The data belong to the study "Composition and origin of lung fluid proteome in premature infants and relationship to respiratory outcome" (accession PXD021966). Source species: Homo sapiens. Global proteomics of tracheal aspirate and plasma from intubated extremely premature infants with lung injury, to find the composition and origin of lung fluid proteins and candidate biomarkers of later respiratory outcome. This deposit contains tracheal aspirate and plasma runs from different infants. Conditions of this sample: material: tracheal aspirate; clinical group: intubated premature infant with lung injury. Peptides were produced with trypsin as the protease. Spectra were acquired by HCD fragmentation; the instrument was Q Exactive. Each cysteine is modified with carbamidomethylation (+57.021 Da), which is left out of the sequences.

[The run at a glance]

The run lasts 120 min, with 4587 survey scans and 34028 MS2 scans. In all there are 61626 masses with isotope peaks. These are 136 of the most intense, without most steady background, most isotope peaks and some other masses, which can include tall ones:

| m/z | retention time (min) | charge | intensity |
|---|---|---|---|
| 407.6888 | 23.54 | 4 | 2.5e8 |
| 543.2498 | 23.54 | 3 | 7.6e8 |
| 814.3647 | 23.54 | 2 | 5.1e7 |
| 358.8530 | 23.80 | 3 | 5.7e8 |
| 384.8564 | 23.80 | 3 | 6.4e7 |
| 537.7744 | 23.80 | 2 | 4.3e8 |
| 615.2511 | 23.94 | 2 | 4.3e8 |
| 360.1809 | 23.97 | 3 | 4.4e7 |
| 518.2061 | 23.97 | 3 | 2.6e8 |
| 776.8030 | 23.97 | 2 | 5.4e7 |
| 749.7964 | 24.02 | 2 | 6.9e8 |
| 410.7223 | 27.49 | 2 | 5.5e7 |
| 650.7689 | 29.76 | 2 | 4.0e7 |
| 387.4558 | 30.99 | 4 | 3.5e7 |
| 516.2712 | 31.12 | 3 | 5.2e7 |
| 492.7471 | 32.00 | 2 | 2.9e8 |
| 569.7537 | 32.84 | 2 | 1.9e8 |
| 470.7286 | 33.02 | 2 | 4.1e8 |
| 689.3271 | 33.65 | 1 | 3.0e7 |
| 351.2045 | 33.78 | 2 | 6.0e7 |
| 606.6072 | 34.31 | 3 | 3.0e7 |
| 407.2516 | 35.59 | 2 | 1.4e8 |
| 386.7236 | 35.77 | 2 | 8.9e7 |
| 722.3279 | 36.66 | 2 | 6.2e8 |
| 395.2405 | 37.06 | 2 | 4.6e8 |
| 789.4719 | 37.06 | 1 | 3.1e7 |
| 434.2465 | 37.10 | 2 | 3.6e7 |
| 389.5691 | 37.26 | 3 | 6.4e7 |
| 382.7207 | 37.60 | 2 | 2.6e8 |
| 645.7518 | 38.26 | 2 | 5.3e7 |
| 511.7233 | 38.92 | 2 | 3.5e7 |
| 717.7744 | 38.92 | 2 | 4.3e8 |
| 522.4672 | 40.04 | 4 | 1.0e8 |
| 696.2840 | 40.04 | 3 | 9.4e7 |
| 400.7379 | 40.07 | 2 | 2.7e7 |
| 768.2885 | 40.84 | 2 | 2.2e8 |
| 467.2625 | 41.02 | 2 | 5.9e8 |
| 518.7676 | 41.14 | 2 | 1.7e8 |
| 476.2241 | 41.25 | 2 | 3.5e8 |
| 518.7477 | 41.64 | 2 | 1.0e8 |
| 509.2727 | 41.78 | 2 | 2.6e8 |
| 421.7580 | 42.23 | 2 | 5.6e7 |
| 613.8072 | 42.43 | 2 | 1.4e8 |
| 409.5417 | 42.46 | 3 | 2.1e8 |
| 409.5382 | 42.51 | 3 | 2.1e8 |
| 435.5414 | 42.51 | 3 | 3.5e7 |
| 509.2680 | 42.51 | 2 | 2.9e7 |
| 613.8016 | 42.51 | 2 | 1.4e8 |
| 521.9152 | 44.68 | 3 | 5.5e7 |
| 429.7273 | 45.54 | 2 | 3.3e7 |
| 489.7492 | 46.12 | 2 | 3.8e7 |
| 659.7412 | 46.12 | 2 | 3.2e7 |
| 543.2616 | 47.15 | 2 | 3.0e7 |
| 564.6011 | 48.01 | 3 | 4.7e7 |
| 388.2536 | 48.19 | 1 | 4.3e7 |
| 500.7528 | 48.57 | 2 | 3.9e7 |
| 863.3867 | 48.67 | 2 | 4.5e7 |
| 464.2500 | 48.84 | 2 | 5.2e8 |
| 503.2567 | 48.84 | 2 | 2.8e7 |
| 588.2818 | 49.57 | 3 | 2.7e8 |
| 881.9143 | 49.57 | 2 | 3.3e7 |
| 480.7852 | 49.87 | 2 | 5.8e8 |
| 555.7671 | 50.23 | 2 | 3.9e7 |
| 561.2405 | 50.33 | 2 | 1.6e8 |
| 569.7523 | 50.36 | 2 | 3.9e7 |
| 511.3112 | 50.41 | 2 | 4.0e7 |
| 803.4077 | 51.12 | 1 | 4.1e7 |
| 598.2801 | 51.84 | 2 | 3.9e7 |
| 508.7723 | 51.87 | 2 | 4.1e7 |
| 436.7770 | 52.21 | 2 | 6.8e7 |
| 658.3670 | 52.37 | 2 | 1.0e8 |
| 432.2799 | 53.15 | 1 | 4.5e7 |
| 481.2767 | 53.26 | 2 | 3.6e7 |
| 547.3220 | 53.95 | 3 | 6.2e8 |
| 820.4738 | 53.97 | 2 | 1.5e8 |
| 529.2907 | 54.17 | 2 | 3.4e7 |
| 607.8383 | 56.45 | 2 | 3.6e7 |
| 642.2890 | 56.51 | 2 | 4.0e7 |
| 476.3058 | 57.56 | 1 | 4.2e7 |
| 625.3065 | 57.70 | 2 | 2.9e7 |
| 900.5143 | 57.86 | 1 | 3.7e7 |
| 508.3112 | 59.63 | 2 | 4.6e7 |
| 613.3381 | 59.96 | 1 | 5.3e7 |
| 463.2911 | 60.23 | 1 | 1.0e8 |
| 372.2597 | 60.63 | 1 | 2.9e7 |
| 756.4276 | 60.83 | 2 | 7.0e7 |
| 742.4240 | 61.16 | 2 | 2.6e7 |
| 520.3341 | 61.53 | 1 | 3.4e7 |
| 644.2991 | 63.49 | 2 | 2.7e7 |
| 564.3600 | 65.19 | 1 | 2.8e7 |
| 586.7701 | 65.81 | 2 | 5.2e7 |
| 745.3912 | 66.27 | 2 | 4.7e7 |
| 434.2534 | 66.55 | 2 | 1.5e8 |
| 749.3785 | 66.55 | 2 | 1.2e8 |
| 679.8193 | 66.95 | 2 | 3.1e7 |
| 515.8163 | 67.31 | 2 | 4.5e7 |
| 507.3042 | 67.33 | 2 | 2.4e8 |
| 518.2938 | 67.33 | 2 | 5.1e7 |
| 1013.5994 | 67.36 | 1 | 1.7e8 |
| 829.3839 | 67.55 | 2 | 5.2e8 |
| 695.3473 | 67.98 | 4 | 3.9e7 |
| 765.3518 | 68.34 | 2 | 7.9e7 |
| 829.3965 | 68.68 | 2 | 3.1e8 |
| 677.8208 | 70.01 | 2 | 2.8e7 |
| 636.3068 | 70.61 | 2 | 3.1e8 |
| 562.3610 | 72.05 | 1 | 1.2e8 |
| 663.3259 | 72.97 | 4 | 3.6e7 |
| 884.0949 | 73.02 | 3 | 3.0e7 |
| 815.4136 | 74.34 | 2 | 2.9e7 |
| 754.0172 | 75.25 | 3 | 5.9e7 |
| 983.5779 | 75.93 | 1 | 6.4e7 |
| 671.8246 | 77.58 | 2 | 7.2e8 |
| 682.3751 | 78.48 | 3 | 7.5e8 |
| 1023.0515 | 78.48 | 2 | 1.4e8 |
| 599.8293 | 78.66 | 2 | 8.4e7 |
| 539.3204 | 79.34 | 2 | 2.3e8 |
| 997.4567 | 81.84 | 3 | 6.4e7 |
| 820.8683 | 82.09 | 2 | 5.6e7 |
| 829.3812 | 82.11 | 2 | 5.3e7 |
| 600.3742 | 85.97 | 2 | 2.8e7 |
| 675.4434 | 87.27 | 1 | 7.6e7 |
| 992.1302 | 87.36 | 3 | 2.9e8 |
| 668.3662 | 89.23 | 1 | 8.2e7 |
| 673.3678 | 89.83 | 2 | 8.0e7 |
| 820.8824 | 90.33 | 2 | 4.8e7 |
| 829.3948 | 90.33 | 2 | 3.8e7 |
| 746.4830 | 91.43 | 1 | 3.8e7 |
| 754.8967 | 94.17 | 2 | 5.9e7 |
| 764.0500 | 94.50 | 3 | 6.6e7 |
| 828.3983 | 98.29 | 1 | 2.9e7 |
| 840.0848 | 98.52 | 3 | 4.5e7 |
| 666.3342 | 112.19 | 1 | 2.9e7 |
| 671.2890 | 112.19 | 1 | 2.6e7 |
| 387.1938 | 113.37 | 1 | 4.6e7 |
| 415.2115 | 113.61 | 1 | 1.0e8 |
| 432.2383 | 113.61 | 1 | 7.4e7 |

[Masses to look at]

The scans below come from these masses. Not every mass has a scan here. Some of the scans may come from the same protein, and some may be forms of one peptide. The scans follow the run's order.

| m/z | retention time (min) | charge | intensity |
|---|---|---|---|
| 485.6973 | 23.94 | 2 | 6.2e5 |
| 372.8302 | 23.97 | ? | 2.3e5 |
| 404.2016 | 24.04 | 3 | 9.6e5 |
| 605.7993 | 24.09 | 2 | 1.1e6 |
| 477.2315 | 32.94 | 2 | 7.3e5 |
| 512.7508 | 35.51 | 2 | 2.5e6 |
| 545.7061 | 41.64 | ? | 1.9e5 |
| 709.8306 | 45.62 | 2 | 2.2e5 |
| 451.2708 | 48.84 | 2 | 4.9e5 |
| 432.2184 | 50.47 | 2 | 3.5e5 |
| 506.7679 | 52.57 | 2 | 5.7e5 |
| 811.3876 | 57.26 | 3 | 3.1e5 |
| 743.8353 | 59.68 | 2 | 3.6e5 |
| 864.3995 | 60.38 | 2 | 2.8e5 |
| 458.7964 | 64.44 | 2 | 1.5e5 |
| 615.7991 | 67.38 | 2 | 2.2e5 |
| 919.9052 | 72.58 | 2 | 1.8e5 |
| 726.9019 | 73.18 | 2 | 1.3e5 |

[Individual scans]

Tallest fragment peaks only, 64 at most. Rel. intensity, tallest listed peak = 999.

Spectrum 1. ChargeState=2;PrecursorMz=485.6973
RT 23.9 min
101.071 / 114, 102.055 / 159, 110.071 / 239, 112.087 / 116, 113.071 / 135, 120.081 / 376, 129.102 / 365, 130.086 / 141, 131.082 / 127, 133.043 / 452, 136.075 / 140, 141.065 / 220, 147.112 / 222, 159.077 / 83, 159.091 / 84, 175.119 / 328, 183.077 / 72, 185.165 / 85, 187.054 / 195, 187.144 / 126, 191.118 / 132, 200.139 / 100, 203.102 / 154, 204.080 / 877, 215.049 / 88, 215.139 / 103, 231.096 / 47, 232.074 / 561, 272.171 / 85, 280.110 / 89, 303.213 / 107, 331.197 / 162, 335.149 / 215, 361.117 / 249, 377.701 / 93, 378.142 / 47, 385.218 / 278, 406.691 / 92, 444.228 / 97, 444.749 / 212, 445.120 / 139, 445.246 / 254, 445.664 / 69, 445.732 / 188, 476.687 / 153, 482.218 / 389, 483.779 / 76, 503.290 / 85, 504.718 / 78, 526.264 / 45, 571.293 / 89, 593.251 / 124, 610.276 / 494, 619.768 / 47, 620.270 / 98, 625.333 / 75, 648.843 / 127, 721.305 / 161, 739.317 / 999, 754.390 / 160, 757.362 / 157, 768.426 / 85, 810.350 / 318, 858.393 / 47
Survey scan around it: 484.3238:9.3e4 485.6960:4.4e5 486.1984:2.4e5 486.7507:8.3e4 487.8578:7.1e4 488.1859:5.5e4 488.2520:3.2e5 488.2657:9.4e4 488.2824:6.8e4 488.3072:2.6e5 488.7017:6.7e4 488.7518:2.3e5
Marked peaks:
175.119: y1
335.149: y2
482.218: y3
610.276: y4
739.317: y5
810.350: y6
232.074: b2
361.117: b3
593.251: y4-NH3
721.305: y5-H2O
133.043: a1
204.080: a2
476.687: precursor-H2O++
101.071: Imm-Q
102.055: Imm-E
112.087: Imm-R-NH3
120.081: Imm-F
Best match: CAEQFCR (firm)
Protein: Alpha-S1-casein (CSN1S1, P47710)

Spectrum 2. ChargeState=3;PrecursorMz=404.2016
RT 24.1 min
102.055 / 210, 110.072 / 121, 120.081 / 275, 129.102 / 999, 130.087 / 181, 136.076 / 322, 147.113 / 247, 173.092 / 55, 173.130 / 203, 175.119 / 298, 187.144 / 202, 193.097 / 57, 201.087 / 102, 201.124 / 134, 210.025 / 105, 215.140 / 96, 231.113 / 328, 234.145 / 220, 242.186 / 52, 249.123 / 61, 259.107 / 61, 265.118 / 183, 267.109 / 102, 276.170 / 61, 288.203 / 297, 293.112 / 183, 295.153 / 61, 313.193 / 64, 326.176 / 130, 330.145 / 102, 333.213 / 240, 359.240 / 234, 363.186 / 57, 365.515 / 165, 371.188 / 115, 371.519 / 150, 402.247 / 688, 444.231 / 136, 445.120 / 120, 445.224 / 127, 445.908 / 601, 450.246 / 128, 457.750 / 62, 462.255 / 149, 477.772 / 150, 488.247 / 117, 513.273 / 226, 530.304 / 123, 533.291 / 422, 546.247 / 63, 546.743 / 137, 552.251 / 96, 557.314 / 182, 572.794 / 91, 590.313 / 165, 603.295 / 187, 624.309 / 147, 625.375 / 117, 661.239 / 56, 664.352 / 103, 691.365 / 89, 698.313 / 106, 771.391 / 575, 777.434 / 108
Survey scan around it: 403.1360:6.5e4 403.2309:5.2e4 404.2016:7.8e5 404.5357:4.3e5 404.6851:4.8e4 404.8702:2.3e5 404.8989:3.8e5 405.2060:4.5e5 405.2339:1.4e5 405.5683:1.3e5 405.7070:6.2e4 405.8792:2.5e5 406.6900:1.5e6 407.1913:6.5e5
Marked peaks:
175.119: y1
288.203: y2
402.247: y3
530.304: y4
276.170: b2
552.251: b4
513.273: y4-NH3
488.247: b4-CH4SO
102.055: Imm-E
120.081: Imm-F
Best match: KFEM[Oxidation]EQNLR (firm)
Protein: Keratin, type I cytoskeletal 9 (KRT9, P35527) (or a close relative), a common contaminant

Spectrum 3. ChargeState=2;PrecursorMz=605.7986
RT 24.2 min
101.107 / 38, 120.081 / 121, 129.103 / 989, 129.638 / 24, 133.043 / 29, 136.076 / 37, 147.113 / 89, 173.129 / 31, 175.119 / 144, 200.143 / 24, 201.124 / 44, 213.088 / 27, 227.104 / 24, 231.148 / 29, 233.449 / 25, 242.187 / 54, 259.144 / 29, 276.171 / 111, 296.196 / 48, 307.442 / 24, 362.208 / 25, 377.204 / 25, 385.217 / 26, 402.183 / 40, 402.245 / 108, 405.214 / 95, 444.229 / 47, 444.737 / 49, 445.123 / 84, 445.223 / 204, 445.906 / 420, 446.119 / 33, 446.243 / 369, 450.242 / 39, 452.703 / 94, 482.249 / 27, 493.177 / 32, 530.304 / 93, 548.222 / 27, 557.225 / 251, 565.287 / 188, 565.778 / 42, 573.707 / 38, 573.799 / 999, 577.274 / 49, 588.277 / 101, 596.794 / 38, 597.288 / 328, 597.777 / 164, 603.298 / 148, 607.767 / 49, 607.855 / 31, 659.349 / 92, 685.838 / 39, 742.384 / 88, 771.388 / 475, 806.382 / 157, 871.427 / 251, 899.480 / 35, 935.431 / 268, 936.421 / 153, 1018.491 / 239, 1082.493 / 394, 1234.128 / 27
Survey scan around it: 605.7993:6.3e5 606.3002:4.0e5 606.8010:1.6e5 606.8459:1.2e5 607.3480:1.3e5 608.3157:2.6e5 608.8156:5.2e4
The same neutral mass as scan 2, in a different charge state and at about the same time. Recurring here: scan 2's b2, y1, y3 and y4.
Marked peaks:
175.119: y1
402.245: y3
530.304: y4
659.349: y5
806.382: y6
935.431: y7
1082.493: y8
276.171: b2
405.214: b3
385.217: y3-NH3
742.384: y6-CH4SO
871.427: y7-CH4SO
1018.491: y8-CH4SO
259.144: b2-NH3
101.107: a1
573.799: precursor-CH4SO++
596.794: precursor-H2O++
597.288: precursor-NH3++
120.081: Imm-F
Best match: KFEM[Oxidation]EQNLR (firm)
Protein: Keratin, type I cytoskeletal 9 (KRT9, P35527) (or a close relative), a common contaminant

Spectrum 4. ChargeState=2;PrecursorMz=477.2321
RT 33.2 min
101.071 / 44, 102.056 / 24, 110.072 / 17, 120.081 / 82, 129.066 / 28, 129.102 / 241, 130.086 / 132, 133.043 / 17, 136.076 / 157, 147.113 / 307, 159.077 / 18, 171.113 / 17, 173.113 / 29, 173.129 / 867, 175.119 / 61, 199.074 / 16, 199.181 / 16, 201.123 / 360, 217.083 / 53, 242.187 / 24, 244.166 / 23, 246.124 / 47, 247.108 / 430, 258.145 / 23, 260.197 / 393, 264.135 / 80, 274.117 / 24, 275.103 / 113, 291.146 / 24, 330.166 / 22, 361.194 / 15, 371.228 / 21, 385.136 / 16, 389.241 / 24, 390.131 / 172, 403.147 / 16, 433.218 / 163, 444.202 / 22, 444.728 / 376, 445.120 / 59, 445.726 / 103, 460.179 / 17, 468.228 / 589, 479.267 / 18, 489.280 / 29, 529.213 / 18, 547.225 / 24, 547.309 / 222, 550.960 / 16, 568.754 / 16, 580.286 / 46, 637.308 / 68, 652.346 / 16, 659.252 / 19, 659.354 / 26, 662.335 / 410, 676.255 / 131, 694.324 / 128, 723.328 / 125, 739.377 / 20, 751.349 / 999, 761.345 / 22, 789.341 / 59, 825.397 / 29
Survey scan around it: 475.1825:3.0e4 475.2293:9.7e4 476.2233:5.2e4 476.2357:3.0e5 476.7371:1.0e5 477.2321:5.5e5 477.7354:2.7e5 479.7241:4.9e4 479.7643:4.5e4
Marked peaks:
147.113: y1
260.197: y2
389.241: y3
547.309: y5
662.335: y6
825.397: y7
129.102: y1-H2O
130.086: y1-NH3
242.187: y2-H2O
371.228: y3-H2O
274.117: b2-H2O
275.103: b2-NH3
390.131: b3-NH3
460.179: b4-H2O
676.255: b6-H2O
789.341: b7-H2O
101.071: a1
264.135: a2
468.228: precursor-H2O++
330.166: SEL internal
403.147: DASE internal
102.056: Imm-E
136.076: Imm-Y
Best match: QYDASELK (firm)
Protein: Annexin A2 (ANXA2, P07355) (or a close relative)

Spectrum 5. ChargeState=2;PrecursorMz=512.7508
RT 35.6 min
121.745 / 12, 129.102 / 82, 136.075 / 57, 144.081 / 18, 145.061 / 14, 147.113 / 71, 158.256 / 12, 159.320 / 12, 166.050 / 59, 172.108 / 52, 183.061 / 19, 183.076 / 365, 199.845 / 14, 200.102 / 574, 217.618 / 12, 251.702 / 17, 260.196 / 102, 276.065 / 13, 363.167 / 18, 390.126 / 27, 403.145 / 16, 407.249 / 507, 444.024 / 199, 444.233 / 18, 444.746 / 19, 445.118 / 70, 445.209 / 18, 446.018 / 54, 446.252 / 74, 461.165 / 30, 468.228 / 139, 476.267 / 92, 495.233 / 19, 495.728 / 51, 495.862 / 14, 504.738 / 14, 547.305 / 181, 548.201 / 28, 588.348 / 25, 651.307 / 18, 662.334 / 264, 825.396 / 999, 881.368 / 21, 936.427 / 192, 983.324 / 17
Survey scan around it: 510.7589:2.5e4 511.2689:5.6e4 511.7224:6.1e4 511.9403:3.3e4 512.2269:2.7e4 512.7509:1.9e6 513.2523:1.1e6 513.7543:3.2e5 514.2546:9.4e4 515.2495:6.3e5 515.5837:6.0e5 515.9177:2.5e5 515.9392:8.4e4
Against scan 4, the neutral mass is about 71.04 Da heavier. Shared peaks include scan 4's y1, y2, y5, y6 and y7.
Marked peaks:
147.113: y1
260.196: y2
476.267: y4
547.305: y5
662.334: y6
825.396: y7
200.102: b2
363.167: b3
129.102: y1-H2O
936.427: y8-NH3
468.228: y8-H2O++
183.076: b2-NH3
461.165: b4-NH3
172.108: a2
403.145: DASE internal
136.075: Imm-Y
Best match: AQYDASELK (firm)
Protein: Annexin A2 (ANXA2, P07355) (or a close relative)

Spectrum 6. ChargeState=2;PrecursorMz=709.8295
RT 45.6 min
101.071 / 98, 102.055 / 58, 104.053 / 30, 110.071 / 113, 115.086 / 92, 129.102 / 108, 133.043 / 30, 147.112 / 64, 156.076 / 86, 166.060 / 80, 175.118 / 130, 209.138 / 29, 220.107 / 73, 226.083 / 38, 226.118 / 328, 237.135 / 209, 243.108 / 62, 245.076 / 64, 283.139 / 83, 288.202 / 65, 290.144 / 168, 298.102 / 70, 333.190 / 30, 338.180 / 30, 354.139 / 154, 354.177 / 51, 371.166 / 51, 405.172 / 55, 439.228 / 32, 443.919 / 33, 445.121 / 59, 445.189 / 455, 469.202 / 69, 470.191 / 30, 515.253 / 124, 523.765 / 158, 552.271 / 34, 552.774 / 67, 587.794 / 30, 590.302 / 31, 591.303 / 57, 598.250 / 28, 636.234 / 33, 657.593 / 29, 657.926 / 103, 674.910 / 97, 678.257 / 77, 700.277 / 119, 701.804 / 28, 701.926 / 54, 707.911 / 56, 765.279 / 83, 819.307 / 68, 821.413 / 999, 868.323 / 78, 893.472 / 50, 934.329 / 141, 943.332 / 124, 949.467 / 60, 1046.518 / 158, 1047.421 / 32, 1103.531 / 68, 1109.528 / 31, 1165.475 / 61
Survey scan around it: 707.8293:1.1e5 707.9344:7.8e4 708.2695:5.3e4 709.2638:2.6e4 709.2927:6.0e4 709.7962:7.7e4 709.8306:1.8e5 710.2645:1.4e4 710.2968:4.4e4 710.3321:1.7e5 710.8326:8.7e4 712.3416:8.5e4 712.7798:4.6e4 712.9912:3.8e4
Marked peaks:
175.118: y1
288.202: y2
821.413: y7
949.467: y8
1046.518: y9
523.765: y9++
1103.531: y10
552.271: y10++
587.794: y11++
245.076: b2
470.191: b5
598.250: b6
515.253: y9-NH3++
298.102: b3-H2O
102.055: a1
226.118: AGP internal
283.139: GPQ internal
354.177: AGPQ internal
101.071: Imm-Q
Best match: EDAGPQPGSYEIR (firm)
Protein: Heme-binding protein 2 (HEBP2, Q9Y5Z4)

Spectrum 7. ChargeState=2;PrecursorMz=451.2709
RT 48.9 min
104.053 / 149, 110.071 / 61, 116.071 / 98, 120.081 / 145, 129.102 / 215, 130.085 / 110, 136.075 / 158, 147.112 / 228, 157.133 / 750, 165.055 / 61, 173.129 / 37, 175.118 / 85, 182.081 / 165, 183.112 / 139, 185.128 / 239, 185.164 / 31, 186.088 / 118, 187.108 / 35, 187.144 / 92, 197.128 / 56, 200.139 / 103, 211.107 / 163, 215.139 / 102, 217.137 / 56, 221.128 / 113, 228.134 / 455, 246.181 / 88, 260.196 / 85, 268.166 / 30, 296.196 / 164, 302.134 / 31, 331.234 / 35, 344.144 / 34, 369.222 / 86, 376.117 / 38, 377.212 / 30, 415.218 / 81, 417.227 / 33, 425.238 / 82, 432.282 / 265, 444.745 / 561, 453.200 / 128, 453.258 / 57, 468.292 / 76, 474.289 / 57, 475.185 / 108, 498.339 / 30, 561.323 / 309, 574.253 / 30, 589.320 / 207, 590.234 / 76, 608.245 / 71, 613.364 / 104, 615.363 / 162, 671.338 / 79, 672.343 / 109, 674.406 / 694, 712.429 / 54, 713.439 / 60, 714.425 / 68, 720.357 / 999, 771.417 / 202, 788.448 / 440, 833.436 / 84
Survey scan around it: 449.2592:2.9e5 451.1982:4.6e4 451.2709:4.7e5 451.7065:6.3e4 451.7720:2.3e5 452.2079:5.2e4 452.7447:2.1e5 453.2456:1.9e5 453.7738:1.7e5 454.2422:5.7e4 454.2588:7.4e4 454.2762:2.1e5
Marked peaks:
147.112: y1
260.196: y2
331.234: y3
432.282: y4
561.323: y5
674.406: y6
788.448: y7
228.134: b2
129.102: y1-H2O
130.085: y1-NH3
771.417: y7-NH3
211.107: b2-NH3
200.139: a2
302.134: ETA internal
415.218: IETA internal
Best match: LNIETAIK (firm)
Protein: Annexin A2 (ANXA2, P07355) (or a close relative)

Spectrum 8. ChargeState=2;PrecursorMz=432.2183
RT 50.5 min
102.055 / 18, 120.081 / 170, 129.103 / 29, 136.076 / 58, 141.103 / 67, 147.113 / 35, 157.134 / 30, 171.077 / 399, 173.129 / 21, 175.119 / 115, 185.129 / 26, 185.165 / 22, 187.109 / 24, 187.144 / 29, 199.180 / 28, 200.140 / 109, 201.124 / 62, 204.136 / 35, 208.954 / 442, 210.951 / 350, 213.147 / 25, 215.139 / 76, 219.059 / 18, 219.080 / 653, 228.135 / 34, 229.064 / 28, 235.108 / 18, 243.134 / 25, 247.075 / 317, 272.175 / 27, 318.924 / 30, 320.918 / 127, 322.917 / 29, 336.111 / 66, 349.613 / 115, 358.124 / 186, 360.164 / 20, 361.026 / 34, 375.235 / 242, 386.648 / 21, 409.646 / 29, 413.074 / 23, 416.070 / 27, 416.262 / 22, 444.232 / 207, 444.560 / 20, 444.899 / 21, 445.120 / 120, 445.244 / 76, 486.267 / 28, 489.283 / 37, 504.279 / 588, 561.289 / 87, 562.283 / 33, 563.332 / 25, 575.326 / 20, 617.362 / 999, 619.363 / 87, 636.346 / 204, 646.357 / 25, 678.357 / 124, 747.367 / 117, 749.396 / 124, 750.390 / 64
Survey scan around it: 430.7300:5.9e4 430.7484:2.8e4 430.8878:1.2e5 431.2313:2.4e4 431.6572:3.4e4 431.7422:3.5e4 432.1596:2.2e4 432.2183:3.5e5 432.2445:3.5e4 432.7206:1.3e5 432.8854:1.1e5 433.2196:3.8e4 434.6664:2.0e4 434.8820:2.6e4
Marked peaks:
175.119: y1
375.235: y3
504.279: y4
617.362: y5
247.075: b2
360.164: b3
486.267: y4-H2O
229.064: b2-H2O
219.080: a2
173.129: SI-CO internal
201.124: SI internal
215.139: LE-CO internal
243.134: LE internal
102.055: Imm-E
Best match: DMLESIR (fair)
Protein: Annexin A2 (ANXA2, P07355) (or a close relative), if the peptide is right

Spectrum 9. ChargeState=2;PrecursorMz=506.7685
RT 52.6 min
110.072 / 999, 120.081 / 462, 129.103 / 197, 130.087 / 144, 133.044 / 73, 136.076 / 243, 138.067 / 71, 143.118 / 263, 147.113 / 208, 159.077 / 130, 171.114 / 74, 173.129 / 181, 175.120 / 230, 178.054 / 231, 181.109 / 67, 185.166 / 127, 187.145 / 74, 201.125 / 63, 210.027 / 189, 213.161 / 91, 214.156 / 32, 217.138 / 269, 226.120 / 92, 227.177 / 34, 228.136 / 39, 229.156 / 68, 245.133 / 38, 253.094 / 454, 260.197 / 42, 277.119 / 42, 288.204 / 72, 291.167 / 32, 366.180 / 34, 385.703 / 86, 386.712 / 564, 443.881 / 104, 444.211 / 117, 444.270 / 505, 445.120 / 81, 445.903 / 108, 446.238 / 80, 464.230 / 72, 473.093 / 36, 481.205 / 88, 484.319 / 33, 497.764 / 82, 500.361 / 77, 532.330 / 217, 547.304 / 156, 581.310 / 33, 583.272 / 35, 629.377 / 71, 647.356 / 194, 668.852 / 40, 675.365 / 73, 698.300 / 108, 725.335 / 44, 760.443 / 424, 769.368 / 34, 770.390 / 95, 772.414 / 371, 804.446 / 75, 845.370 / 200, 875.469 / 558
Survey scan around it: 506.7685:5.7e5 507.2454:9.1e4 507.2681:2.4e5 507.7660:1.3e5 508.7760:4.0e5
Marked peaks:
175.120: y1
288.204: y2
532.330: y4
647.356: y5
760.443: y6
875.469: y7
253.094: b2
366.180: b3
481.205: b4
725.335: b6
497.764: precursor-H2O++
110.072: Imm-H
Best match: HDLDMLLR (firm)
Protein: Phospholipid transfer protein (PLTP, P55058)

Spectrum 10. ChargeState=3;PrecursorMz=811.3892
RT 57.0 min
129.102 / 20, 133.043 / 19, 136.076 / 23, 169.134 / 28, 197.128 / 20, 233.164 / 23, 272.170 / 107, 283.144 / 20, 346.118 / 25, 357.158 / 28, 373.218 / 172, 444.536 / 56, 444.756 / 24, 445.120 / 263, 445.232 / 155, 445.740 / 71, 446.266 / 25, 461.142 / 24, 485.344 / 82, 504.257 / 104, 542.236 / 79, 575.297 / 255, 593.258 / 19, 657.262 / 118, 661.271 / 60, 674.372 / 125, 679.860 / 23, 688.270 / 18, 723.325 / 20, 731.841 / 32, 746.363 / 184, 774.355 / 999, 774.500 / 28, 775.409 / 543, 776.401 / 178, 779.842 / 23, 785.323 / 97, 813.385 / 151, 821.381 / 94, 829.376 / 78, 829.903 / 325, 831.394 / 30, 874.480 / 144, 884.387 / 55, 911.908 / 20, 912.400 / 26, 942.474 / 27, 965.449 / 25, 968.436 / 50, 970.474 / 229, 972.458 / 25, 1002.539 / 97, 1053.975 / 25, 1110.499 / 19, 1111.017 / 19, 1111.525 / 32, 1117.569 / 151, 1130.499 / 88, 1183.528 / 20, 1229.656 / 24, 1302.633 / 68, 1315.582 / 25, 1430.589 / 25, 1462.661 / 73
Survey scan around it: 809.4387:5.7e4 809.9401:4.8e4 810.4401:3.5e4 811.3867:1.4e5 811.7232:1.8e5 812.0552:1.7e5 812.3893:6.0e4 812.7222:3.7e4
Marked peaks:
272.170: y2
373.218: y3
504.257: y4
575.297: y5
674.372: y6
775.409: y7
874.480: y8
1002.539: y9
1117.569: y10
1302.633: y12
1462.661: y13
731.841: y13++
829.903: y15++
661.271: b5
774.355: b6
970.474: b8
1130.499: b9
1315.582: b11
1430.589: b12
779.842: b13++
829.376: b14++
723.325: y13-NH3++
821.381: y15-NH3++
746.363: a6
169.134: PV-CO internal
197.128: PV internal
346.118: CGQ internal
357.158: PVC internal
461.142: CGQD internal
542.236: PVCGQ internal
657.262: PVCGQD internal
133.043: Imm-C(cam)
Best match: RQECSIPVCGQDQVTVAMTPR (firm)
Protein: Prothrombin (F2, P00734)

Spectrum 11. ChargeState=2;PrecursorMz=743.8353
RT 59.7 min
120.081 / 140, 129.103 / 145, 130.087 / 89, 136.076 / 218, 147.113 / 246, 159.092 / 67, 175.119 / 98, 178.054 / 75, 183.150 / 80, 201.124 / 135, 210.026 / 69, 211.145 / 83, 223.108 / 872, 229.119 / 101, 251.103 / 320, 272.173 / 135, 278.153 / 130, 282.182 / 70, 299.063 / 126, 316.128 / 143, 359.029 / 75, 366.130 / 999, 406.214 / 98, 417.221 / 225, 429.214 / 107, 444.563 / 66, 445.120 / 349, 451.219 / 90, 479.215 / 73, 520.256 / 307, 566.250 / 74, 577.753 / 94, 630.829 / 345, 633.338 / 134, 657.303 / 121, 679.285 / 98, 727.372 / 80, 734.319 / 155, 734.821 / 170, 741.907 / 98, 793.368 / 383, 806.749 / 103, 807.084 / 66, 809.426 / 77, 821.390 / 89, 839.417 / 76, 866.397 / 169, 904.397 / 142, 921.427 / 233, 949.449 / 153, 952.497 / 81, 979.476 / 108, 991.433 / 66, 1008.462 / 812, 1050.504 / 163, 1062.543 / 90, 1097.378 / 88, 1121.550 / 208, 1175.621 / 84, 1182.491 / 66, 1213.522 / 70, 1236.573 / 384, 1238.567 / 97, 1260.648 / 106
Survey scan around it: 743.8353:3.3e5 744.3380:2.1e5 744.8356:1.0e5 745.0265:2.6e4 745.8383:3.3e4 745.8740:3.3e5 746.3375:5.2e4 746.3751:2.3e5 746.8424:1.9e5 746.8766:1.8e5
Marked peaks:
147.113: y1
278.153: y2
406.214: y3
520.256: y4
633.338: y5
793.368: y6
921.427: y7
1008.462: y8
1121.550: y9
1236.573: y10
251.103: b2
366.130: b3
479.215: b4
566.250: b5
129.103: y1-H2O
130.087: y1-NH3
904.397: y7-NH3
991.433: y8-NH3
223.108: a2
451.219: a4
201.124: LS internal
229.119: DL internal
136.076: Imm-Y
Best match: SYDLSQCINQMK (firm)
Protein: Golgi membrane protein 1 (GOLM1, Q8NBJ4)

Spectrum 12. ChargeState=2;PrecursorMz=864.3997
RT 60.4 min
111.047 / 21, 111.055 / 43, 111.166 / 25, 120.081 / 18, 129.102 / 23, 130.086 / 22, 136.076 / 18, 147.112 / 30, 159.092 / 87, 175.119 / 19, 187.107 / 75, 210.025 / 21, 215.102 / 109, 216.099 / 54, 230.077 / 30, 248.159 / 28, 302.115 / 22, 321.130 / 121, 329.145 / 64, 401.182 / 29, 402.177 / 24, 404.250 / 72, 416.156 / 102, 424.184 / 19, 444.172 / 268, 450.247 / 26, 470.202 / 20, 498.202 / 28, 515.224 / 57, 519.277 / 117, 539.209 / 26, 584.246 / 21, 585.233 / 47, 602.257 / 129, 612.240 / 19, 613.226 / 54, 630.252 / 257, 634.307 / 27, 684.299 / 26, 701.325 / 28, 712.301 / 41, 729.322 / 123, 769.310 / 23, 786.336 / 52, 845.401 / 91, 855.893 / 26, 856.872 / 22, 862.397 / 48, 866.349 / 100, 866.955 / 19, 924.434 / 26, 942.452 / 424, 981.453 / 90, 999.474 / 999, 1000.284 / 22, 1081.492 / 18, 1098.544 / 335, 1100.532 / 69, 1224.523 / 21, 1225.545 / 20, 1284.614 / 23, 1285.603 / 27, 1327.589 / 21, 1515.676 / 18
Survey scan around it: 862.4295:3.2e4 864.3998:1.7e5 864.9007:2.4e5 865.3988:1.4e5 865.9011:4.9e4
Marked peaks:
147.112: y1
248.159: y2
404.250: y4
519.277: y5
634.307: y6
845.401: y8
942.452: y9
999.474: y10
1098.544: y11
1284.614: y12
215.102: b2
329.145: b3
444.172: b4
630.252: b5
729.322: b6
786.336: b7
129.102: y1-H2O
130.086: y1-NH3
924.434: y9-H2O
981.453: y10-H2O
612.240: b5-H2O
613.226: b5-NH3
712.301: b6-NH3
769.310: b7-NH3
187.107: a2
602.257: a5
701.325: a6
855.893: precursor-NH3++
230.077: ND internal
302.115: DW internal
401.182: DWV internal
416.156: NDW internal
424.184: PPND internal
515.224: VNDW internal
539.209: PPNDN[Deamidated] internal
159.092: Imm-W
Best match: DVNDWVGPPNDN[Deamidated]GVTK (firm)
Protein: Alpha-amylase 1A (AMY1A, P0DUB6)

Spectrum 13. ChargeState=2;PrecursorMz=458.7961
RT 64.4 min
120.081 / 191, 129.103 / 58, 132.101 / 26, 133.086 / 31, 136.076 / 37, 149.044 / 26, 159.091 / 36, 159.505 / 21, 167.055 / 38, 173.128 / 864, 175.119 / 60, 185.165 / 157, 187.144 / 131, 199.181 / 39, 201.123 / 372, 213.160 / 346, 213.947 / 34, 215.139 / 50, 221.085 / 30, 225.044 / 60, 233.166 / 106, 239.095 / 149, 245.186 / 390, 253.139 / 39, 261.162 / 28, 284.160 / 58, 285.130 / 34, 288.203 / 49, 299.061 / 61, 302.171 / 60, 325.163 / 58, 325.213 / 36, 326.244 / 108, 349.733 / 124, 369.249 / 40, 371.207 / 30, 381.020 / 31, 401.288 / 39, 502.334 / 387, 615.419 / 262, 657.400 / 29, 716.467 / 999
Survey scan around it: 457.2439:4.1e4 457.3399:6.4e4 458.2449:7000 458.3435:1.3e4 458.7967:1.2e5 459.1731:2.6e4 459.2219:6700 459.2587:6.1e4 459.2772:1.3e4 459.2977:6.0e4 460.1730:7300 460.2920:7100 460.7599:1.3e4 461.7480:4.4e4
Marked peaks:
175.119: y1
288.203: y2
401.288: y3
502.334: y4
615.419: y5
716.467: y6
201.123: b2
302.171: b3
349.733: y6-H2O++
284.160: b3-H2O
173.128: a2
187.144: LT-CO internal
215.139: LT internal
Best match: SLTLTLLR (firm)
Protein: Intercellular adhesion molecule 5 (ICAM5, Q9UMF0)

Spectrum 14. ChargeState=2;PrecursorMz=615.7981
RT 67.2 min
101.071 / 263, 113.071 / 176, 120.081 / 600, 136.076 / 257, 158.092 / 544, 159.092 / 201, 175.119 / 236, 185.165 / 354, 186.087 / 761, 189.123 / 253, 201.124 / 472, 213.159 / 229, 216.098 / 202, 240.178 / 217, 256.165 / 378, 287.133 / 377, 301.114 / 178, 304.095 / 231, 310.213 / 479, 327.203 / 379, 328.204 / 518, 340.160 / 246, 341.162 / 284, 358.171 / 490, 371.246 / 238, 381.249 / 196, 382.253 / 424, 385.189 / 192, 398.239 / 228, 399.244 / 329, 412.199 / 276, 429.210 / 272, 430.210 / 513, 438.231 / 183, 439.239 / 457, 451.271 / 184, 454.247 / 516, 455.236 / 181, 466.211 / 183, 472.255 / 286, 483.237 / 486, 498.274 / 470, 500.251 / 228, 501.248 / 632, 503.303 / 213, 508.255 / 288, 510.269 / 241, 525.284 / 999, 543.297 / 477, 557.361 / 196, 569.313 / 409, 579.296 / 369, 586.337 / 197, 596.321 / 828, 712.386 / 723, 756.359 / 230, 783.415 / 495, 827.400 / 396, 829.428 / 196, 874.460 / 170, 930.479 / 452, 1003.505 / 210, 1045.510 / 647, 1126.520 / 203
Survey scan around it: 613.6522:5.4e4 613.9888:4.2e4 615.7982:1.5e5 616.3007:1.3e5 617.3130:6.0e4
Marked peaks:
175.119: y1
783.415: y6
930.479: y7
1045.510: y8
186.087: b2
301.114: b3
158.092: a2
120.081: Imm-F
136.076: Imm-Y
Best match: NADFAFNLYR (firm)
Protein: Thyroxine-binding globulin (SERPINA7, P05543)

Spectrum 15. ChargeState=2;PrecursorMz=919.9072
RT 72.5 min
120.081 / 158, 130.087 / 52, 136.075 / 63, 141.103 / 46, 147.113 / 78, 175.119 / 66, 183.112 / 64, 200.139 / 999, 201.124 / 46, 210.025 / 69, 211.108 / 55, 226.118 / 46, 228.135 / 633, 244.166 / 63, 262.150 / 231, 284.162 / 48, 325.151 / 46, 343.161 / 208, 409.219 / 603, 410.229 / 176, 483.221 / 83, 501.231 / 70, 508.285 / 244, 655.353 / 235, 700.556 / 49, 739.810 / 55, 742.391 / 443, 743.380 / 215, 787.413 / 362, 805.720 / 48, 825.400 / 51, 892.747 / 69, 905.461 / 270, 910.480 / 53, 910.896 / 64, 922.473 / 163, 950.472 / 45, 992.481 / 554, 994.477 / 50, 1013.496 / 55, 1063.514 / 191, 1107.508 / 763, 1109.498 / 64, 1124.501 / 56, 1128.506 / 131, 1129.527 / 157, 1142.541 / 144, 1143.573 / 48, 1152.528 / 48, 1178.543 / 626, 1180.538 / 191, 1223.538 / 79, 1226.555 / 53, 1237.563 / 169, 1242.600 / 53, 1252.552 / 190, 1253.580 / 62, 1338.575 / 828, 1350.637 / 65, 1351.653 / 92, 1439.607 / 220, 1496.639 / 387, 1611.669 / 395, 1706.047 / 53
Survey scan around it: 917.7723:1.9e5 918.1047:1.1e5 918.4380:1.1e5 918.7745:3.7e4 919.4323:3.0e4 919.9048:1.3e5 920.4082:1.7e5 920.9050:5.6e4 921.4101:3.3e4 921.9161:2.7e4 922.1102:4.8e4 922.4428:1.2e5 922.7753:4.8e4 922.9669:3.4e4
Marked peaks:
175.119: y1
262.150: y2
409.219: y3
508.285: y4
655.353: y5
742.391: y6
905.461: y7
992.481: y8
1107.508: y9
1178.543: y10
1338.575: y11
1439.607: y12
1496.639: y13
1611.669: y14
228.135: b2
343.161: b3
501.231: b5
739.810: y13-H2O++
211.108: b2-NH3
325.151: b3-H2O
483.221: b5-H2O
200.139: a2
910.896: precursor-H2O++
120.081: Imm-F
136.075: Imm-Y
Best match: NLDGTCADSYSFVFSR (firm)
Protein: Retinol-binding protein 4 (RBP4, P02753)

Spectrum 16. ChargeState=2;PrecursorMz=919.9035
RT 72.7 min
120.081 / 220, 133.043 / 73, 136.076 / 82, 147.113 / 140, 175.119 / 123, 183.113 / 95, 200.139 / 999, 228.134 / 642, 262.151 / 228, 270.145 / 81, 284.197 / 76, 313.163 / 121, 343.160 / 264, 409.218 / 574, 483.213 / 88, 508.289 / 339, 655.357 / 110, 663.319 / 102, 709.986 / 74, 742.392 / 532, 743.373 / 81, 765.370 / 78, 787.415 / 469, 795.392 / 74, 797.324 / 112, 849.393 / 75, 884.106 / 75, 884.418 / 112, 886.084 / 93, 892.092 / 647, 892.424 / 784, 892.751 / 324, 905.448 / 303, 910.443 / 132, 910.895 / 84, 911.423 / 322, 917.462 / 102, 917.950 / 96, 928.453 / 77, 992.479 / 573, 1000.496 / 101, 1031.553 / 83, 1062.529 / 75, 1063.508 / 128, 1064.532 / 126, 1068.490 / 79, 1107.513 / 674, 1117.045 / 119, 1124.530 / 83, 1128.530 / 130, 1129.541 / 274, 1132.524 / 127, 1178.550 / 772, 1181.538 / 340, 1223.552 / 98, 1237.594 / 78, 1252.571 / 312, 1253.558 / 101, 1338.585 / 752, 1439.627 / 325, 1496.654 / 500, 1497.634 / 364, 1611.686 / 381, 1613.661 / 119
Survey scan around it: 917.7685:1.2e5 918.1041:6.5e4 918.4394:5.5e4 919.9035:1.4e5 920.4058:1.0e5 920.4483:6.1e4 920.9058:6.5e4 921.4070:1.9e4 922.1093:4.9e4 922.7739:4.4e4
The same precursor as scan 15 and at about the same time. The peaks in common include scan 15's y7, y8, y9, y10, y11, y12, y13 and y14.
Marked peaks:
175.119: y1
262.151: y2
409.218: y3
508.289: y4
655.357: y5
742.392: y6
905.448: y7
992.479: y8
1107.513: y9
1178.550: y10
1338.585: y11
1439.627: y12
1496.654: y13
1611.686: y14
228.134: b2
343.160: b3
797.324: y14-H2O++
483.213: b5-H2O
200.139: a2
910.895: precursor-H2O++
120.081: Imm-F
133.043: Imm-C(cam)
136.076: Imm-Y
Best match: NLDGTCADSYSFVFSR (firm)
Protein: Retinol-binding protein 4 (RBP4, P02753)

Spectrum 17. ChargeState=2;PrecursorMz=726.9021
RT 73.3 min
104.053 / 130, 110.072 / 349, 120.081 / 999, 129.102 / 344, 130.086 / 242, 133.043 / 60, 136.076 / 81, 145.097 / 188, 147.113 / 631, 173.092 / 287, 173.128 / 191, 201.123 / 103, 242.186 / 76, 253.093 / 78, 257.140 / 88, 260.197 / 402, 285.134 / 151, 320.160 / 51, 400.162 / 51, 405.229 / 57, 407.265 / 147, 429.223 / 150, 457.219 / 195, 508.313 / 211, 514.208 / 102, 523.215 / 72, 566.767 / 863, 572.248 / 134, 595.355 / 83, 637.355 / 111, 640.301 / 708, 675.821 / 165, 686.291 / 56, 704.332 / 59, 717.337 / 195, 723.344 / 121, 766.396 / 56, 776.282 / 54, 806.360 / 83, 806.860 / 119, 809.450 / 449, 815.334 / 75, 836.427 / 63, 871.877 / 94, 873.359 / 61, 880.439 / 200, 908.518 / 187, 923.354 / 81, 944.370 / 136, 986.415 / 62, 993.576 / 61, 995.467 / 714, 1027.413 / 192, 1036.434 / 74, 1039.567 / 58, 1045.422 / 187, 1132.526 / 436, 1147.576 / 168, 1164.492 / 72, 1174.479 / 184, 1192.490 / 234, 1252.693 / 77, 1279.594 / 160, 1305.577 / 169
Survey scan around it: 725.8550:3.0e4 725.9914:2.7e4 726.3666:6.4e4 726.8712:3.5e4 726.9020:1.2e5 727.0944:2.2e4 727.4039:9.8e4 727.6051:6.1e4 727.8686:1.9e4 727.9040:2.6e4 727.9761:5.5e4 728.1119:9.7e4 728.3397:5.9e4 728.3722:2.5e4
Marked peaks:
147.113: y1
260.197: y2
201.123: b2
129.102: y1-H2O
130.086: y1-NH3
242.186: y2-H2O
173.128: a2
136.076: Imm-Y
Best match: SISATYDLGATLLK (tentative)
Protein: Thyroxine-binding globulin (SERPINA7, P05543), if the peptide is right

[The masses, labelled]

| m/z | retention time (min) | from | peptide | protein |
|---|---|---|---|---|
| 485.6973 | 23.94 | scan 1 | CAEQFCR | CSN1S1 |
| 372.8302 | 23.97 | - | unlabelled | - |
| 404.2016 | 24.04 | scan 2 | KFEM[Oxidation]EQNLR | KRT9 (or a close relative), a contaminant |
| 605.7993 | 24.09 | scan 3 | KFEM[Oxidation]EQNLR | KRT9 (or a close relative), a contaminant |
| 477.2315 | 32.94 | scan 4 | QYDASELK | ANXA2 (or a close relative) |
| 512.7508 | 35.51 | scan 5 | AQYDASELK | ANXA2 (or a close relative) |
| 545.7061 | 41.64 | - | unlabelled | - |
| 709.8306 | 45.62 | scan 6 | EDAGPQPGSYEIR | HEBP2 |
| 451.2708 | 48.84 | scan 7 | LNIETAIK | ANXA2 (or a close relative) |
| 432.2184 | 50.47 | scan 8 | DMLESIR (uncertain) | ANXA2 (or a close relative), if the peptide is right |
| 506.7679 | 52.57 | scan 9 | HDLDMLLR | PLTP |
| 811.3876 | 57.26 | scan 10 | RQECSIPVCGQDQVTVAMTPR | F2 |
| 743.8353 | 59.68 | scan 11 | SYDLSQCINQMK | GOLM1 |
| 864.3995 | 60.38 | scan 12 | DVNDWVGPPNDN[Deamidated]GVTK | AMY1A |
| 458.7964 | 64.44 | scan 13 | SLTLTLLR | ICAM5 |
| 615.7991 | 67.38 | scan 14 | NADFAFNLYR | SERPINA7 |
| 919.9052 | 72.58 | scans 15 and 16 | NLDGTCADSYSFVFSR | RBP4 |
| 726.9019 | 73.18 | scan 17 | SISATYDLGATLLK (uncertain) | SERPINA7, if the peptide is right |

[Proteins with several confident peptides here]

- Scans 4, 5 and 7: 3 peptides of Annexin A2 (ANXA2, P07355). These scans cover residues 40-47 and 107-115 of its 339 residues. Each could also come from a close relative. Scan 8 may belong here too.